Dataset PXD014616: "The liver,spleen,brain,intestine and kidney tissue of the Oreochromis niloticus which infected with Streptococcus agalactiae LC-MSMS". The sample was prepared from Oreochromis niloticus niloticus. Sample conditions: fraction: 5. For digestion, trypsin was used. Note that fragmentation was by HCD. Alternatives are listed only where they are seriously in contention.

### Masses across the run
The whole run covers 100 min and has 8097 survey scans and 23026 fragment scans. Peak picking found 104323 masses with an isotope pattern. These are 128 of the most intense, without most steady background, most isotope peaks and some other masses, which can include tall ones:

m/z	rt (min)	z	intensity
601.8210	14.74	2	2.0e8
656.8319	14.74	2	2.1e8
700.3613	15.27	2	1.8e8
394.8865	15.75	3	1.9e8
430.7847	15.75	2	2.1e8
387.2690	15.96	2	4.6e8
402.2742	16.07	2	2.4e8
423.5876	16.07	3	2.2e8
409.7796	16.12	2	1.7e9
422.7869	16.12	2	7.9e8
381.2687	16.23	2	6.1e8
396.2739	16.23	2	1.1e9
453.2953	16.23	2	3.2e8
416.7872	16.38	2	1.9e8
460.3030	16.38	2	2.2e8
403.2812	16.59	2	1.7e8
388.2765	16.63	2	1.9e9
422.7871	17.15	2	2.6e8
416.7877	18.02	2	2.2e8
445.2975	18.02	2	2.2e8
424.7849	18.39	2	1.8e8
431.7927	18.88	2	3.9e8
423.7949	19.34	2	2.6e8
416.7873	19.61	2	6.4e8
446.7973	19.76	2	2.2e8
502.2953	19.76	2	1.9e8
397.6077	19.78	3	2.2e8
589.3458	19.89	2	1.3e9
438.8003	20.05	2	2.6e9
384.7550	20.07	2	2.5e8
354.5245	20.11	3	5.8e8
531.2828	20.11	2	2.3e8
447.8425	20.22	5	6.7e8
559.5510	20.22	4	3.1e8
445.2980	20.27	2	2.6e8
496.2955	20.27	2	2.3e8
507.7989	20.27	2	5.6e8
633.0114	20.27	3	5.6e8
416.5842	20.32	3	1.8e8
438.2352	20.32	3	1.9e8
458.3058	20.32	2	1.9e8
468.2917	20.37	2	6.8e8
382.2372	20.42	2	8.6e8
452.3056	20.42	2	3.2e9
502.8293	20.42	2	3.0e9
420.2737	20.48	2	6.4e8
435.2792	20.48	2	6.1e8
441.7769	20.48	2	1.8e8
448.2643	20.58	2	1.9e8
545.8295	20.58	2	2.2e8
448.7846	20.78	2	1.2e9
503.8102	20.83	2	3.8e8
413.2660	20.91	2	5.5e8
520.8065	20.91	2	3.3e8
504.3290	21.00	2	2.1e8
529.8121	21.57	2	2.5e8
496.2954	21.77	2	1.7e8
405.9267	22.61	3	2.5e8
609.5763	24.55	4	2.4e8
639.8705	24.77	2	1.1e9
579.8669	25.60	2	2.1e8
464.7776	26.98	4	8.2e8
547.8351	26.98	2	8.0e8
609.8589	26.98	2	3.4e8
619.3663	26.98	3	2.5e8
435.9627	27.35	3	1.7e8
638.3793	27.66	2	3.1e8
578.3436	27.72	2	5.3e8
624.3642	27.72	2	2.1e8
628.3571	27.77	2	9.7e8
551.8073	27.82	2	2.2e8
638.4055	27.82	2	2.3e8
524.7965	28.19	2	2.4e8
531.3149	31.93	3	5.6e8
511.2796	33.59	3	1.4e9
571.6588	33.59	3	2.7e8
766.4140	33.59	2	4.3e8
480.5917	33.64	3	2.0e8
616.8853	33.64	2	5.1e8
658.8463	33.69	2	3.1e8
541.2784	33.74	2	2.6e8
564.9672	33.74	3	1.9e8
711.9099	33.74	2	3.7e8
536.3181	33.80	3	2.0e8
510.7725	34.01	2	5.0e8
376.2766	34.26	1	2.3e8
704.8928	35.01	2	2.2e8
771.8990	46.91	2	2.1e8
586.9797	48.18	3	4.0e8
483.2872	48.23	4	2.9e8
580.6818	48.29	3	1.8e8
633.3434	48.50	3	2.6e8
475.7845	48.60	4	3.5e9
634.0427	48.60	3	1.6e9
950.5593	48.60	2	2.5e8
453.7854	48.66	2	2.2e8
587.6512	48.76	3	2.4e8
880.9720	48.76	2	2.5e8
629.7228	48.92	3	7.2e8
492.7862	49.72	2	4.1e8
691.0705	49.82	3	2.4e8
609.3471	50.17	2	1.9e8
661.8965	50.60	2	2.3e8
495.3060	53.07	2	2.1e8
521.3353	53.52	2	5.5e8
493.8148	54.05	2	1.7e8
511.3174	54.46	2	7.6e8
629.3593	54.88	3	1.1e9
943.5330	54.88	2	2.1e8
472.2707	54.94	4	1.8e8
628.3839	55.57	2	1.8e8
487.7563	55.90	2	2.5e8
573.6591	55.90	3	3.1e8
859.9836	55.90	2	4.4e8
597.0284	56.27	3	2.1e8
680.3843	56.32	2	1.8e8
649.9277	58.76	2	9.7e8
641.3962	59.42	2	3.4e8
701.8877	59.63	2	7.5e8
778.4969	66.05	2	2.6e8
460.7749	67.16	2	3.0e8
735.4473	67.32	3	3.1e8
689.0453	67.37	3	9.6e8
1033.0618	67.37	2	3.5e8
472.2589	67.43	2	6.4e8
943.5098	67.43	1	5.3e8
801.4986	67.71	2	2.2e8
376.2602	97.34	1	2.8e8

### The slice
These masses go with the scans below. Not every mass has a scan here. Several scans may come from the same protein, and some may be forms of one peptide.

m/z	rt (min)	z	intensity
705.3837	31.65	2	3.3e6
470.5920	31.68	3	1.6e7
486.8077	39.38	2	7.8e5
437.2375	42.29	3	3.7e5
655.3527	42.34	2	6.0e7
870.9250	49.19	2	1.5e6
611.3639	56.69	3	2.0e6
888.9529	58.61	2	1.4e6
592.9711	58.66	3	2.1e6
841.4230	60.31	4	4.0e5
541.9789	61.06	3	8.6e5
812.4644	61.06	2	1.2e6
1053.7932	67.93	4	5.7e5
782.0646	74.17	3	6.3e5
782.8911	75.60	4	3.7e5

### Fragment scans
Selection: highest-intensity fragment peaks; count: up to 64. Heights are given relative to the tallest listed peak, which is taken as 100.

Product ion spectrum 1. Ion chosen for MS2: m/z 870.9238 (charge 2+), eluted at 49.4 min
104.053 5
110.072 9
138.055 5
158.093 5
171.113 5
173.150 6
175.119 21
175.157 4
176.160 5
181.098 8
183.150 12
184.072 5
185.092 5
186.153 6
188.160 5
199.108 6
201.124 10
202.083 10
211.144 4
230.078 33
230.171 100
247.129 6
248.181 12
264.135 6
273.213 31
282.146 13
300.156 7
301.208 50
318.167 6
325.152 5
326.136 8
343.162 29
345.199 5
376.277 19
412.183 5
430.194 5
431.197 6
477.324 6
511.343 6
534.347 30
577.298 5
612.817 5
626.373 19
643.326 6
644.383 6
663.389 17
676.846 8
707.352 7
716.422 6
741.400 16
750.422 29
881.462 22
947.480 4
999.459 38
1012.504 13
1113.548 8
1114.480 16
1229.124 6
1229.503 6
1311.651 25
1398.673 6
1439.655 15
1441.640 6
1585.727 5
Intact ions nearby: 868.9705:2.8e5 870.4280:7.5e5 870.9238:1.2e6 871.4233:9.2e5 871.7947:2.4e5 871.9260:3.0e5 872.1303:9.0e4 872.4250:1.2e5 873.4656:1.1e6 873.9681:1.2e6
ID: NDLSPTTMMSEGTK(+229.16) (0.99)
Protein: Biliverdin reductase B (BLVRB, A0A669DAL7)
Fragment ions: 230.171 = whole tag | 230.078 = b2 | 534.347 = y3 | 343.162 = b3 | 750.422 = y5 | 1311.651 = y10 | 881.462 = y6 | 376.277 = y1 | 663.389 = y4 | 1012.504 = y7 | 282.146 = PTT-H2O internal | 202.083 = a2 | 1113.548 = y8 | 326.136 = b3-NH3 | 300.156 = PTT internal | 431.197 = PTTM internal | 477.324 = y2 | 1398.673 = y11 | 104.053 = immonium M | 412.183 = b4-H2O | 430.194 = b4 | 325.152 = b3-H2O

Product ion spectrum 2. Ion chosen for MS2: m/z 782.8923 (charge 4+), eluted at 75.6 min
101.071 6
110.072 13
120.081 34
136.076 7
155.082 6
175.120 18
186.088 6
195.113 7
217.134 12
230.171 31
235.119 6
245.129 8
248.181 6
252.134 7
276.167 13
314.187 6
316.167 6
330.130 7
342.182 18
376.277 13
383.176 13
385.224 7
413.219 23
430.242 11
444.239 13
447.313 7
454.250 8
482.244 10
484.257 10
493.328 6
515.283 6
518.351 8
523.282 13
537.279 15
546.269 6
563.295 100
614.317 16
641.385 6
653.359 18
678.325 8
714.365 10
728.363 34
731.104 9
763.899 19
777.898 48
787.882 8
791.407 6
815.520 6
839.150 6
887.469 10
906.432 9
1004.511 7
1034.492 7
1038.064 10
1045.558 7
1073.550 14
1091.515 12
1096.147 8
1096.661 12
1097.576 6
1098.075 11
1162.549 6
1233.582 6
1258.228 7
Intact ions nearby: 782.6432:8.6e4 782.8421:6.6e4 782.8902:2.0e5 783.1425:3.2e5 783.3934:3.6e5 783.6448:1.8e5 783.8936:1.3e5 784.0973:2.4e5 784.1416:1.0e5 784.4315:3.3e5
ID: (+229.16)-QGTHPHWPGPMVPPFAAGGADLDPFGSR (0.99)
Protein: Proteasome inhibitor PI31 subunit (PSMF1, A0A669F9M0)
Fragment ions: 563.295 = y5 | 777.898 = b12(2+) | 728.363 = b11(2+) | 120.081 = immonium F | 230.171 = whole tag | 413.219 = PPFA internal | 342.182 = PPF internal | 175.120 = y1 | 653.359 = b4 | 614.317 = b9(2+) | 537.279 = b7(2+) | 1073.550 = b7 | 383.176 = PGPM internal | 444.239 = b6(2+) | 110.072 = immonium H | 217.134 = PF-CO internal | 1091.515 = y11 | 484.257 = PPFAA internal | 482.244 = PGPMV internal | 887.469 = b6 | 906.432 = y8 | 245.129 = PF internal | 787.882 = y16(2+) | 678.325 = y6 | 1034.492 = y10 | 1045.558 = a7 | 252.134 = PGP internal | 195.113 = PP internal | 235.119 = HP internal | 316.167 = PFA internal | 155.082 = PG internal | 101.071 = immonium Q | 1162.549 = y12 | 791.407 = y7 | 1233.582 = y13 | 186.088 = AGG internal

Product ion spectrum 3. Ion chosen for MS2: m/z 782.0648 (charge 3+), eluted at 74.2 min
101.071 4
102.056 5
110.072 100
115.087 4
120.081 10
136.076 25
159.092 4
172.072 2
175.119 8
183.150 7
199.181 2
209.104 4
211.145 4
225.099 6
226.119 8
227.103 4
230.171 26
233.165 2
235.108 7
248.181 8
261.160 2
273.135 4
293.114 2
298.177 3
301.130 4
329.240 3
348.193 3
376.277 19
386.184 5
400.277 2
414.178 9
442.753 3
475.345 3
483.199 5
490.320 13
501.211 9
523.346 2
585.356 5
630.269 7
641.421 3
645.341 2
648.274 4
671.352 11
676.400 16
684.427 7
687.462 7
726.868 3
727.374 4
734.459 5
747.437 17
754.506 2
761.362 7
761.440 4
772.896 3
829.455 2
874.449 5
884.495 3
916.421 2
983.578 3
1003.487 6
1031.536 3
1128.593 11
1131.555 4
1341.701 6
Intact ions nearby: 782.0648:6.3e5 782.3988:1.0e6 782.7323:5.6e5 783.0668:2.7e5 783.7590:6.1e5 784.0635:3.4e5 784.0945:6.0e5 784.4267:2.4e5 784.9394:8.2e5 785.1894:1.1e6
ID: (+42.01)-AYHSFLLEPISC(+57.02)HAWNK(+229.16) (0.99)
Protein: Actin-related protein 2/3 complex subunit (ARPC1B, A0A669F397)
Fragment ions: 110.072 = immonium H | 230.171 = whole tag | 136.076 = immonium Y | 376.277 = y1 | 747.437 = y4 | 676.400 = y3 | 490.320 = y2 | 671.352 = y9(2+) | 120.081 = immonium F | 414.178 = b3 | 501.211 = b4 | 235.108 = SF internal | 183.150 = PI-CO internal | 761.362 = b6 | 630.269 = b5-H2O | 1003.487 = b8 | 225.099 = HS internal | 1341.701 = y9 | 102.056 = immonium E | 386.184 = a3 | 483.199 = b4-H2O | 874.449 = b7 | 209.104 = HA internal | 301.130 = YH internal | 1131.555 = y7 | 648.274 = b5 | 273.135 = YH-CO internal | 727.374 = y10-H2O(2+) M+1 | 211.145 = PI internal | 227.103 = EP internal | 159.092 = immonium W | 884.495 = y5 | 348.193 = SFL internal | 298.177 = PIS internal | 442.753 = y5(2+) | 726.868 = y10-H2O(2+) | 261.160 = FL internal | 233.165 = FL-CO internal

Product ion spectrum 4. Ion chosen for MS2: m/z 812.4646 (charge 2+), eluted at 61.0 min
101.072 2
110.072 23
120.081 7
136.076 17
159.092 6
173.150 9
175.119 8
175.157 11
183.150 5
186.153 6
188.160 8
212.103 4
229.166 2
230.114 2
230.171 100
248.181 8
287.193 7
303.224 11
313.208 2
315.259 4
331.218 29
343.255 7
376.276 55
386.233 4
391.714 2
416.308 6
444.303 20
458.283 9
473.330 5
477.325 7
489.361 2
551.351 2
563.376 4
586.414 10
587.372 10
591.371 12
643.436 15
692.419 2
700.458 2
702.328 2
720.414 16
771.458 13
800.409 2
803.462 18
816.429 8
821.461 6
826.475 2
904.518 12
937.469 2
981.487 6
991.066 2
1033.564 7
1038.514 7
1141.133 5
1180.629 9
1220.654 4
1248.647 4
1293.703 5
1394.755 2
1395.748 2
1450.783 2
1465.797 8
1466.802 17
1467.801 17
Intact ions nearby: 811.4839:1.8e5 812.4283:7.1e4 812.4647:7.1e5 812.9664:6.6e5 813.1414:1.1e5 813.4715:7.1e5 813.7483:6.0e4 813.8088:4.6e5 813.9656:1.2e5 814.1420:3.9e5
ID: (+229.16)-TLFETC(+57.02)GPIK(+229.16) (0.99)
Protein: Spliceosome associated factor 3, U4/U6 recycling protein (SART3, I3K6W8)
Fragment ions: 230.171 = whole tag | 376.276 = y1 | 331.218 = b1 | 444.303 = b2 | 803.462 = y5 | 720.414 = b4 | 643.436 = y4 | 904.518 = y6 | 591.371 = b3 | 303.224 = a1 | 586.414 = y3 | 1180.629 = y8 | 1038.514 = b7 | 120.081 = immonium F | 1033.564 = y7 | 821.461 = b5 | 981.487 = b6 | 416.308 = a2 | 1293.703 = y9 | 563.376 = a3 | 1248.647 = b9 | 1220.654 = a9 | 489.361 = y2 | 692.419 = a4

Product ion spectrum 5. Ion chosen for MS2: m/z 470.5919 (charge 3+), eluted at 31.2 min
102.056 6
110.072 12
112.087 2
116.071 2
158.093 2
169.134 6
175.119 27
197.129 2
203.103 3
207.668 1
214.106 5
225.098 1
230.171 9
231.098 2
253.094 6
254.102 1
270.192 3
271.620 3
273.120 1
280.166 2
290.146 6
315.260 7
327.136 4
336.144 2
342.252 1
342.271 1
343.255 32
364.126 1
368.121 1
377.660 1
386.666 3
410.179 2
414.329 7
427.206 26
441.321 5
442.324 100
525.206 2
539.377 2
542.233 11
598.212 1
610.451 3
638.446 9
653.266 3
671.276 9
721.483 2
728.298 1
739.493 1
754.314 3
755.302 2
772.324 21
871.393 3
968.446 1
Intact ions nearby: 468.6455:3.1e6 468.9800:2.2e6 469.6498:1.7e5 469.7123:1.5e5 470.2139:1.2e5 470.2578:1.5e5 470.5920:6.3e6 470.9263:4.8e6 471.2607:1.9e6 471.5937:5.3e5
ID: (+229.16)-LVPVTEDHDR (0.99)
Protein: Biliverdin reductase B (BLVRB, A0A669DAL7)
Fragment ions: 442.324 = b2 | 343.255 = b1 | 175.119 = y1 | 427.206 = y3 | 772.324 = y6 | 110.072 = immonium H | 542.233 = y4 | 230.171 = whole tag | 671.276 = y5 | 638.446 = b4 | 315.260 = a1 | 414.329 = a2 | 290.146 = y2 | 102.056 = immonium E | 253.094 = DH internal | 169.134 = VP-CO internal | 214.106 = y3(2+) | 327.136 = y5-H2O(2+) | 871.393 = y7 | 203.103 = TE-CO internal | 610.451 = a4 | 653.266 = y5-H2O | 271.620 = y4(2+) | 386.666 = y6(2+) | 754.314 = y6-H2O | 539.377 = b3 | 410.179 = y3-NH3 | 112.087 = immonium R-NH3 | 231.098 = TE internal | 755.302 = y6-NH3 | 197.129 = VP internal | 158.093 = y1-NH3 | 336.144 = y5(2+) | 525.206 = y4-NH3 | 721.483 = b5-H2O | 225.098 = DH-CO internal | 368.121 = DHD internal | 377.660 = y6-H2O(2+) | 273.120 = y2-NH3 | 968.446 = y8 | 739.493 = b5

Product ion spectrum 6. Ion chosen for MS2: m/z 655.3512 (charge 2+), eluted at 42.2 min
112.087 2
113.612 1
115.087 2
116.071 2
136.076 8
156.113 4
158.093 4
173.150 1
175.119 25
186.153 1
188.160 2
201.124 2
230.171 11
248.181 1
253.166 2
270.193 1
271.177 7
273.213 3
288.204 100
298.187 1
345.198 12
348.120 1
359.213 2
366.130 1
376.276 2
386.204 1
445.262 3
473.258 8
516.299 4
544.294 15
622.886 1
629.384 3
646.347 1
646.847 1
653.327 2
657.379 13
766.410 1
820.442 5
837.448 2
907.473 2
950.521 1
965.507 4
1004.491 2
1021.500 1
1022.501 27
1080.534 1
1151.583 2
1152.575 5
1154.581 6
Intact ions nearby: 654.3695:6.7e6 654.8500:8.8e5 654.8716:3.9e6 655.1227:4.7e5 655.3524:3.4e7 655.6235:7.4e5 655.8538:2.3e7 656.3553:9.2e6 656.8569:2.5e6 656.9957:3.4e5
ID: (+229.16)-DQAIYSDIR (0.99)
Protein: Proteasome activator complex subunit 2 (PSME2, I3JHK6)
Fragment ions: 288.204 = y2 | 1022.501 = b7 | 175.119 = y1 | 544.294 = b3 | 657.379 = b4 | 345.198 = b1 | 230.171 = whole tag | 136.076 = immonium Y | 473.258 = b2 | 271.177 = y2-NH3 | 820.442 = b5 | 158.093 = y1-NH3 | 965.507 = y8 | 516.299 = a3 | 629.384 = a4 | 445.262 = a2 | 112.087 = immonium R-NH3 | 837.448 = y7 | 907.473 = b6 | 1004.491 = b7-H2O | 653.327 = y5 | 646.847 = parent-H2O(2+) M+1 | 366.130 = YSD internal | 646.347 = parent-H2O(2+) | 766.410 = y6 | 348.120 = YSD-H2O internal | 270.193 = y2-H2O | 386.204 = y3-NH3

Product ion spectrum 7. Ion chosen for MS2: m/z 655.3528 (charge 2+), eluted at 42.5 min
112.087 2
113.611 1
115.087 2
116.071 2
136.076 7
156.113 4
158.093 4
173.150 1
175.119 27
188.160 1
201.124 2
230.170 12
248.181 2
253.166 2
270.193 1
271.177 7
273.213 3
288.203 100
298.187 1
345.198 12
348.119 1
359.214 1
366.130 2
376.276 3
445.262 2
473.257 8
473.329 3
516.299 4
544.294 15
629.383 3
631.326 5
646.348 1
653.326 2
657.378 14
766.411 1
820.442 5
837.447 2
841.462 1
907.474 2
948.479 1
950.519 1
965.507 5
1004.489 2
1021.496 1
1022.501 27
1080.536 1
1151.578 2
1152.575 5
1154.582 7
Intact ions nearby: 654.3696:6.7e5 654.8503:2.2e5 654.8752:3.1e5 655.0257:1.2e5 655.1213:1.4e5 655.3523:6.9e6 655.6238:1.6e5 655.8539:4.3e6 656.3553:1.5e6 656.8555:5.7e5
The same precursor as scan 6 and at about the same time. Recurring here: scan 6's b6, b7, y1, y2, y5, y6, y7 and y8.
ID: (+229.16)-DQAIYSDIR (0.99)
Protein: Proteasome activator complex subunit 2 (PSME2, I3JHK6)
Fragment ions: 288.203 = y2 | 175.119 = y1 | 1022.501 = b7 | 544.294 = b3 | 657.378 = b4 | 230.170 = whole tag | 345.198 = b1 | 473.257 = b2 | 136.076 = immonium Y | 271.177 = y2-NH3 | 820.442 = b5 | 965.507 = y8 | 158.093 = y1-NH3 | 516.299 = a3 | 629.383 = a4 | 445.262 = a2 | 907.474 = b6 | 112.087 = immonium R-NH3 | 1004.489 = b7-H2O | 366.130 = YSD internal | 837.447 = y7 | 653.326 = y5 | 270.193 = y2-H2O | 646.348 = parent-H2O(2+) | 766.411 = y6 | 948.479 = y8-NH3 | 348.119 = YSD-H2O internal

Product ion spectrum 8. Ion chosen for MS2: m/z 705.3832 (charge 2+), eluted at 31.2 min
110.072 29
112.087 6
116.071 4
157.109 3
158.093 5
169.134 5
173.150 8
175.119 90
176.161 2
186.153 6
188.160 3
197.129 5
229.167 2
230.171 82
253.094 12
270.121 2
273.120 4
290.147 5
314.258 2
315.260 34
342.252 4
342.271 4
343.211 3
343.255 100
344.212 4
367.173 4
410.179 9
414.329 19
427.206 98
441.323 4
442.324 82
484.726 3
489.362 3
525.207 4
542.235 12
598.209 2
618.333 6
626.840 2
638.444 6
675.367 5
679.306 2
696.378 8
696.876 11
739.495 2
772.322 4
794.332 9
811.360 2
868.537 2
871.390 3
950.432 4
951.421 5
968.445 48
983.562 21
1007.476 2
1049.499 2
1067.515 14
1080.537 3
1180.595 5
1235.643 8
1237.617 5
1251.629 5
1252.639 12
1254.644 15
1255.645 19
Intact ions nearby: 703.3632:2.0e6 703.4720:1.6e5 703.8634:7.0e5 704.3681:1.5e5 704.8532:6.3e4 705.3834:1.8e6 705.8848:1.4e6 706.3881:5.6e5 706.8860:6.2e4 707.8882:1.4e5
Same neutral mass as scan 5, in a different charge state and at about the same time. Shared peaks include scan 5's b5, y1, y2, y3, y4, y6, y7 and y8.
ID: (+229.16)-LVPVTEDHDR (0.99)
Protein: Biliverdin reductase B (BLVRB, A0A669DAL7)
Fragment ions: 343.255 = b1 | 427.206 = y3 | 175.119 = y1 | 442.324 = b2 | 230.171 = whole tag | 968.445 = y8 | 315.260 = a1 | 110.072 = immonium H | 983.562 = b7 | 414.329 = a2 | 1067.515 = y9 | 253.094 = DH internal | 542.235 = y4 | 696.876 = parent-NH3(2+) | 410.179 = y3-NH3 | 1235.643 = b9 | 696.378 = parent-H2O(2+) | 112.087 = immonium R-NH3 | 638.444 = b4 | 618.333 = b9(2+) | 158.093 = y1-NH3 | 169.134 = VP-CO internal | 951.421 = y8-NH3 | 290.147 = y2 | 197.129 = VP internal | 525.207 = y4-NH3 | 950.432 = y8-H2O | 273.120 = y2-NH3 | 772.322 = y6 | 484.726 = y8(2+) | 871.390 = y7 | 157.109 = y1-H2O | 868.537 = b6 | 1049.499 = y9-H2O | 679.306 = PVTEDH internal | 739.495 = b5

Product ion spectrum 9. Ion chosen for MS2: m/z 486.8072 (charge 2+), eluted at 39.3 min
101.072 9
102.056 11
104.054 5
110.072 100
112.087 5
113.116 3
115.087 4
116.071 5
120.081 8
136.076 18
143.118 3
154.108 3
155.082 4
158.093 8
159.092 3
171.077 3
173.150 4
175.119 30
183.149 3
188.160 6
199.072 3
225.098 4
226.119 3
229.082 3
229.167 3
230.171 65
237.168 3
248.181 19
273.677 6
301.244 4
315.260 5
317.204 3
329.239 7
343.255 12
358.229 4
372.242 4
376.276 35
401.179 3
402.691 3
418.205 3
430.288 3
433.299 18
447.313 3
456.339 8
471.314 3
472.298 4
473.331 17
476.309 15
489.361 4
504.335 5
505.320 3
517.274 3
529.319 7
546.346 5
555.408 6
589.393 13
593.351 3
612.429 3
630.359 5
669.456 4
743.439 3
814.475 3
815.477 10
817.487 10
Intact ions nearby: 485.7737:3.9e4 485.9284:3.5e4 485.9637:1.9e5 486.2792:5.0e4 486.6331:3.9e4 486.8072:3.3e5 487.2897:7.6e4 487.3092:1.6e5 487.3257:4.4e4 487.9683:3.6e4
ID: (+229.16)-LLVGGER (0.90)
Protein: NHL repeat-containing protein 2 (NHLRC2, I3KHL9)
Fragment ions: 230.171 = whole tag | 175.119 = y1 | 343.255 = b1 | 102.056 = immonium E | 158.093 = y1-NH3 | 456.339 = b2 | 555.408 = b3 | 315.260 = a1 | 630.359 = y6 | 112.087 = immonium R-NH3 | 669.456 = b5 | 401.179 = y4-NH3 | 612.429 = b4 | 418.205 = y4 | 517.274 = y5

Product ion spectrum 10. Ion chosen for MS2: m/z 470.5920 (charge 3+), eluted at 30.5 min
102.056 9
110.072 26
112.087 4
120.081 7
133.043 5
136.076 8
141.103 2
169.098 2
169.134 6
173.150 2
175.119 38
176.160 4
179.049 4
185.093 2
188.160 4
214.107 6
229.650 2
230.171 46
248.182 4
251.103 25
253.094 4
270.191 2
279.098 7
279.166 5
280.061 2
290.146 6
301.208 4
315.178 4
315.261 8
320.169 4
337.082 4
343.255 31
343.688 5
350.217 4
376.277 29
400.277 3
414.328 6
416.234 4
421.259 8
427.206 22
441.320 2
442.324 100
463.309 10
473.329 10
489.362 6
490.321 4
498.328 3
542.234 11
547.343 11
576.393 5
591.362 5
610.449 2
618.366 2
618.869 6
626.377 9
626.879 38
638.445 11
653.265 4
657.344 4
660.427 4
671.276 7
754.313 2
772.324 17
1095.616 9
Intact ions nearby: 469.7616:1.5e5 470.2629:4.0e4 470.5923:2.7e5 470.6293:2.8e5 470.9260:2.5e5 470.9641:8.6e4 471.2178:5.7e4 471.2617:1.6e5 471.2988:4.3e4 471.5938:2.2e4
Same precursor as scan 5. Shared peaks include scan 5's b4, y1, y2, y3, y3(2+), y4, y5 and y6.
ID: (+229.16)-LVPVTEDHDR (0.99)
Protein: Biliverdin reductase B (BLVRB, A0A669DAL7)
Fragment ions: 442.324 = b2 | 230.171 = whole tag | 175.119 = y1 | 343.255 = b1 | 110.072 = immonium H | 427.206 = y3 | 772.324 = y6 | 542.234 = y4 | 638.445 = b4 | 102.056 = immonium E | 315.261 = a1 | 671.276 = y5 | 414.328 = a2 | 214.107 = y3(2+) | 290.146 = y2 | 253.094 = DH internal | 112.087 = immonium R-NH3 | 653.265 = y5-H2O | 754.313 = y6-H2O | 610.449 = a4

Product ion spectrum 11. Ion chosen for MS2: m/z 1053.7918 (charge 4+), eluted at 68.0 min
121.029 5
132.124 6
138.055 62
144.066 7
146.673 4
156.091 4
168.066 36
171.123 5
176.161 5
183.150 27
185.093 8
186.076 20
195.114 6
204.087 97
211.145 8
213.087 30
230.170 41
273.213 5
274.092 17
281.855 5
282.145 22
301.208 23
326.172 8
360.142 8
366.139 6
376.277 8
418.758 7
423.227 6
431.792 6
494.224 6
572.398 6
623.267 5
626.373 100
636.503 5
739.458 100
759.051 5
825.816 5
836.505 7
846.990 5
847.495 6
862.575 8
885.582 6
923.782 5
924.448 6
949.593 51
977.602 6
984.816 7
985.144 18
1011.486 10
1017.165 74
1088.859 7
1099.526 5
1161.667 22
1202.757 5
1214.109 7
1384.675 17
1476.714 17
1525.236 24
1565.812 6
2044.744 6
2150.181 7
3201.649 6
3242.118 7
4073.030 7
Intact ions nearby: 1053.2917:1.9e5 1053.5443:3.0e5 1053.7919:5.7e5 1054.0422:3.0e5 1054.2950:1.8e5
ID: (+229.16)-APLDIPIPDPPSPEDEEMETDK(+229.16)NEDDEK(+229.16)K(+229.16) picked at isotope +2 (0.90)
Protein: Proteasome activator complex subunit 2 (PSME2, I3JHK6)
Fragment ions: 626.373 = b4 | 739.458 = b5 | 1017.165 = y20(3+) | 949.593 = b7 | 230.170 = whole tag | 213.087 = PD internal | 183.150 = PL-CO internal | 1525.236 = y20(2+) | 301.208 = b1 | 282.145 = PPS internal | 1161.667 = b9 | 985.144 = y19(3+) M+1 | 1384.675 = y17(2+) | 1476.714 = y19(2+) | 211.145 = PL internal | 862.575 = y3 | 185.093 = PS internal | 376.277 = y1 | 326.172 = PLD internal | 1214.109 = y14(2+) | 984.816 = y19(3+) | 836.505 = b6 | 494.224 = PDPPS internal | 847.495 = y8(2+) M+1 | 195.114 = PP internal | 431.792 = y3(2+) | 423.227 = PIPD internal | 977.602 = y4 | 623.267 = PPSPED internal | 846.990 = y8(2+) | 273.213 = a1

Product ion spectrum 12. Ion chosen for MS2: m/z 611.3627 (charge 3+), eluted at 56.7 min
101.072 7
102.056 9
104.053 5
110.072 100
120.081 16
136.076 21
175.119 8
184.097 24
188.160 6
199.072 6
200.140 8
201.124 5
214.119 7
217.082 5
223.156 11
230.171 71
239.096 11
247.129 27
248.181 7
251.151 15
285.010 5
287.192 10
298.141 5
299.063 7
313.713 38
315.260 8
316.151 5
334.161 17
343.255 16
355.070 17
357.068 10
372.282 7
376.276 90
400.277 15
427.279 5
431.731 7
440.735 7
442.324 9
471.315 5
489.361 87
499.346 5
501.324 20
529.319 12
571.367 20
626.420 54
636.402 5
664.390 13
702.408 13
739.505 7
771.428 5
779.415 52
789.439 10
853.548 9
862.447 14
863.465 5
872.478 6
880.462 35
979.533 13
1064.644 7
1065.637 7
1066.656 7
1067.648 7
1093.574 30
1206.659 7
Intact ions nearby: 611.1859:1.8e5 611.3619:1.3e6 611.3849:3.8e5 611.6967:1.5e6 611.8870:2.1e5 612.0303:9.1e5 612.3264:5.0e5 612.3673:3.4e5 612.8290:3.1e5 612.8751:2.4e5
ID: (+229.16)-GITYDTVNIHLK(+229.16) (0.99)
Protein: Glutathione S-transferase omega (GSTO1, A0A669DBR6)
Fragment ions: 110.072 = immonium H | 376.276 = y1 | 489.361 = y2 | 230.171 = whole tag | 626.420 = y3 | 779.415 = b5 | 313.713 = y3(2+) | 880.462 = b6 | 1093.574 = b8 | 136.076 = immonium Y | 501.324 = b3 | 251.151 = IH internal | 400.277 = b2 | 862.447 = b6-H2O | 979.533 = b7 | 664.390 = b4 | 223.156 = IH-CO internal | 287.192 = b1 | 853.548 = y5 | 739.505 = y4 | 372.282 = a2 | 1206.659 = b9 | 214.119 = VN internal | 199.072 = DT-H2O internal | 427.279 = y5(2+) | 217.082 = DT internal | 298.141 = DTV-H2O internal | 201.124 = TV internal | 316.151 = DTV internal

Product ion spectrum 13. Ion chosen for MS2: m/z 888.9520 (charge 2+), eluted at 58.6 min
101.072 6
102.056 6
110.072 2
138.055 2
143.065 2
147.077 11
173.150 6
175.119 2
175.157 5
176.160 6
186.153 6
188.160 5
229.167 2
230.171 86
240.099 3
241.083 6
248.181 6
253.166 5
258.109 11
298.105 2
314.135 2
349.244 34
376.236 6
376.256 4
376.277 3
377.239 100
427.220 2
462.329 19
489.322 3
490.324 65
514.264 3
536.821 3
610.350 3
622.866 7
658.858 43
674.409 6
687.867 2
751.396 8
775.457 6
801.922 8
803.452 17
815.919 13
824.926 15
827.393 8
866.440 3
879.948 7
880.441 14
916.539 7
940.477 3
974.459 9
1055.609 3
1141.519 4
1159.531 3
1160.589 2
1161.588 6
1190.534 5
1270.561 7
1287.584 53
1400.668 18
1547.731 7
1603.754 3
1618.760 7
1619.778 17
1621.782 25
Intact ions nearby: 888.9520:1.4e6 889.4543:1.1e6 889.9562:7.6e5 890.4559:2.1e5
ID: (+229.16)-FLPSELREDGQEQ (0.99)
Protein: Talin 1 (TLN1, I3K0F0)
Fragment ions: 377.239 = b1 | 230.171 = whole tag | 490.324 = b2 | 1287.584 = y11 | 658.858 = b9(2+) | 349.244 = a1 | 462.329 = a2 | 1400.668 = y12 | 803.452 = b5 | 880.441 = parent-NH3(2+) | 815.919 = b12(2+) | 258.109 = y2-H2O | 147.077 = y1 | 974.459 = y8 | 751.396 = b11(2+) | 1270.561 = y11-NH3 | 879.948 = parent-H2O(2+) | 916.539 = b6 | 102.056 = immonium E | 101.072 = immonium Q | 775.457 = a5 | 674.409 = b4 | 1190.534 = y10 | 536.821 = b7(2+) | 514.264 = LRED internal | 1055.609 = b7-NH3 | 314.135 = PSE internal | 427.220 = LPSE internal

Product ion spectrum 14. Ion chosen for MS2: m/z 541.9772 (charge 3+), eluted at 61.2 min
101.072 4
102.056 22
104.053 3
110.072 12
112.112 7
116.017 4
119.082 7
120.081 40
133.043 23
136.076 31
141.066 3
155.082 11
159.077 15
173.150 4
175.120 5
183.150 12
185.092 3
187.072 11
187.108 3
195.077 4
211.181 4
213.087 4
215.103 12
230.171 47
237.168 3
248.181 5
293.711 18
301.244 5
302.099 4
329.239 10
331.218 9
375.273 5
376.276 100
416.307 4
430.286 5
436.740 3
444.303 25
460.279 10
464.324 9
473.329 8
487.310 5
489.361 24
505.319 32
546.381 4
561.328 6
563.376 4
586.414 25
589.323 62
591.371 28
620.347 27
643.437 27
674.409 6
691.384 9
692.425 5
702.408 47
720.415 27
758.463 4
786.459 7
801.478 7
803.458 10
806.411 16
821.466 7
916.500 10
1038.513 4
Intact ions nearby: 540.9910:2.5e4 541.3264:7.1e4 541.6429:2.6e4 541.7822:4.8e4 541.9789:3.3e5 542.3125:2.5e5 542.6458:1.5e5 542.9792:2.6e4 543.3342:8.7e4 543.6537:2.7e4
The same neutral mass as scan 4, at another charge and at about the same time. Recurring here: scan 4's b3, b4, b5, b7, y1, y2, y3 and y4.
ID: (+229.16)-TLFETC(+57.02)GPIK(+229.16) (0.99)
Protein: Spliceosome associated factor 3, U4/U6 recycling protein (SART3, I3K6W8)
Fragment ions: 376.276 = y1 | 230.171 = whole tag | 702.408 = b4-H2O | 120.081 = immonium F | 591.371 = b3 | 643.437 = y4 | 720.415 = b4 | 444.303 = b2 | 586.414 = y3 | 489.361 = y2 | 133.043 = immonium C(cam) | 102.056 = immonium E | 293.711 = y3(2+) | 155.082 = GP internal | 331.218 = b1 | 821.466 = b5 | 563.376 = a3 | 416.307 = a2 | 1038.513 = b7

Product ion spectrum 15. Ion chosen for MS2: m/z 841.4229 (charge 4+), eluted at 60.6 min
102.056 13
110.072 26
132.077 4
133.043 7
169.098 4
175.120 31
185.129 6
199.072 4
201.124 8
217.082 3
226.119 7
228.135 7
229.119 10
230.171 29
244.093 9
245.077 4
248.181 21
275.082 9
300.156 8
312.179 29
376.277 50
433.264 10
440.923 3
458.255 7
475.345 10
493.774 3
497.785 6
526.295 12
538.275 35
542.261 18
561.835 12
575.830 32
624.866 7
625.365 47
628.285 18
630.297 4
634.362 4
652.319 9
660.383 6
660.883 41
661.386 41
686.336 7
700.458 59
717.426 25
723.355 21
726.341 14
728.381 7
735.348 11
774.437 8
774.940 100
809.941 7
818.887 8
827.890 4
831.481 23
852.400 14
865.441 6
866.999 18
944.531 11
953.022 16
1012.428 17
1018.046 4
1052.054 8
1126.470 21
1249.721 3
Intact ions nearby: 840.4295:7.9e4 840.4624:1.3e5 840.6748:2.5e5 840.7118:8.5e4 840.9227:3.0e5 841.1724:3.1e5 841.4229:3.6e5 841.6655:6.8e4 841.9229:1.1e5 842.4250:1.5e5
ID: (+229.16)-YK(+229.16)DEGVVAIDLAGDESLNC(+57.02)EANPEHR picked at isotope +3 (0.99)
Protein: Adenosine deaminase (ADA, A0A669DYH5)
Fragment ions: 774.940 = b10(2+) | 625.365 = b7(2+) | 661.386 = b8(2+) M+1 | 660.883 = b8(2+) | 538.275 = y4 | 575.830 = b6(2+) | 175.120 = y1 | 230.171 = whole tag | 312.179 = y2 | 110.072 = immonium H | 717.426 = b9(2+) | 831.481 = b11(2+) | 723.355 = y6 | 1126.470 = y9 | 866.999 = b12(2+) | 1012.428 = y8 | 953.022 = b14(2+) | 852.400 = y7 | 102.056 = immonium E | 526.295 = b5(2+) | 229.119 = ID internal | 433.264 = b3(2+) | 275.082 = NC(+57.02) internal | 652.319 = y5 | 244.093 = AGD internal | 300.156 = AID internal | 1052.054 = b16-H2O(2+) | 201.124 = SL internal | 228.135 = LN internal | 133.043 = immonium C(cam) | 185.129 = AI internal | 497.785 = b4(2+) | 245.077 = DE internal | 199.072 = ES-H2O internal | 217.082 = ES internal | 1249.721 = b7

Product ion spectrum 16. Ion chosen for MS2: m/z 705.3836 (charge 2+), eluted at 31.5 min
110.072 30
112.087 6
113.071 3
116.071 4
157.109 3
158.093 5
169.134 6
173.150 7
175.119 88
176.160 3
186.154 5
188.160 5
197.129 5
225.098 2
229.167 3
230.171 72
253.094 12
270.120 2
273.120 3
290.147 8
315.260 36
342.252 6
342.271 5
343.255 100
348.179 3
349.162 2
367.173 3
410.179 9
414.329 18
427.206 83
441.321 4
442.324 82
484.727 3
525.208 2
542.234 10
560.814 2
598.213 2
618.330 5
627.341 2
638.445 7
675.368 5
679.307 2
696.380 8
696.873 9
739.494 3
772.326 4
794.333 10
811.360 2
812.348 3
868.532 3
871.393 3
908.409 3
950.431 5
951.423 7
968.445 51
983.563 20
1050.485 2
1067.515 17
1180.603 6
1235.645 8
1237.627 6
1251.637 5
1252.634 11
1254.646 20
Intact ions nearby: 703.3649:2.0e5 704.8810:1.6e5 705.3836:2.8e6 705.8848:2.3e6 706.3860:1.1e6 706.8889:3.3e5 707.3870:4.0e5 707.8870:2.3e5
Same precursor as scan 8 and at about the same time. Recurring here: scan 8's y2, y3, y4, y6, y7, y8, y8(2+) and y9.
ID: (+229.16)-LVPVTEDHDR (0.99)
Protein: Biliverdin reductase B (BLVRB, A0A669DAL7)
Fragment ions: 343.255 = b1 | 175.119 = y1 | 427.206 = y3 | 442.324 = b2 | 230.171 = whole tag | 968.445 = y8 | 315.260 = a1 | 110.072 = immonium H | 983.563 = b7 | 414.329 = a2 | 1067.515 = y9 | 253.094 = DH internal | 542.234 = y4 | 696.873 = parent-NH3(2+) | 410.179 = y3-NH3 | 696.380 = parent-H2O(2+) | 290.147 = y2 | 1235.645 = b9 | 638.445 = b4 | 951.423 = y8-NH3 | 169.134 = VP-CO internal | 112.087 = immonium R-NH3 | 618.330 = b9(2+) | 197.129 = VP internal | 158.093 = y1-NH3 | 950.431 = y8-H2O | 772.326 = y6 | 157.109 = y1-H2O | 868.532 = b6 | 484.727 = y8(2+) | 739.494 = b5 | 871.393 = y7 | 273.120 = y2-NH3 | 525.208 = y4-NH3 | 679.307 = PVTEDH internal | 225.098 = DH-CO internal | 1050.485 = y9-NH3 | 560.814 = b8(2+)

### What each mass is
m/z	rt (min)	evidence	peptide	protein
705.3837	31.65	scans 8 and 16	(+229.16)-LVPVTEDHDR	BLVRB
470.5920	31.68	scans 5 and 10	(+229.16)-LVPVTEDHDR	BLVRB
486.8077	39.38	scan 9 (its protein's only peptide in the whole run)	(+229.16)-LLVGGER	NHLRC2 (rests on one peptide)
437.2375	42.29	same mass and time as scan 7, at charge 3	(+229.16)-DQAIYSDIR	PSME2
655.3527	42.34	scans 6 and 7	(+229.16)-DQAIYSDIR	PSME2
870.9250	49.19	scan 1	NDLSPTTMMSEGTK(+229.16)	BLVRB
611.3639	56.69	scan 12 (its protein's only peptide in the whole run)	(+229.16)-GITYDTVNIHLK(+229.16)	GSTO1 (rests on one peptide)
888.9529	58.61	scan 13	(+229.16)-FLPSELREDGQEQ	TLN1
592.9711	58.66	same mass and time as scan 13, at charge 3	(+229.16)-FLPSELREDGQEQ	TLN1
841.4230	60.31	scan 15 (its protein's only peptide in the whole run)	(+229.16)-YK(+229.16)DEGVVAIDLAGDESLNC(+57.02)EANPEHR picked at isotope +3	ADA (rests on one peptide)
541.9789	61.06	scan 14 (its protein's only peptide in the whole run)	(+229.16)-TLFETC(+57.02)GPIK(+229.16)	SART3 (rests on one peptide)
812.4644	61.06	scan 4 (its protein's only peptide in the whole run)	(+229.16)-TLFETC(+57.02)GPIK(+229.16)	SART3 (rests on one peptide)
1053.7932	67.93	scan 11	(+229.16)-APLDIPIPDPPSPEDEEMETDK(+229.16)NEDDEK(+229.16)K(+229.16) picked at isotope +2	PSME2
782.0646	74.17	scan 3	(+42.01)-AYHSFLLEPISC(+57.02)HAWNK(+229.16)	ARPC1B
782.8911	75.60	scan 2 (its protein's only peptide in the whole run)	(+229.16)-QGTHPHWPGPMVPPFAAGGADLDPFGSR	PSMF1 (rests on one peptide)

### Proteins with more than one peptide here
- Scans 1, 5, 8, 10 and 16: 2 peptides of Biliverdin reductase B (BLVRB, A0A669DAL7). These scans cover residues 93-106 and 139-148 of its 220 residues.
- Scans 6, 7 and 11: 2 peptides of Proteasome activator complex subunit 2 (PSME2, I3JHK6). These scans cover residues 62-90 and 201-209 of its 245 residues.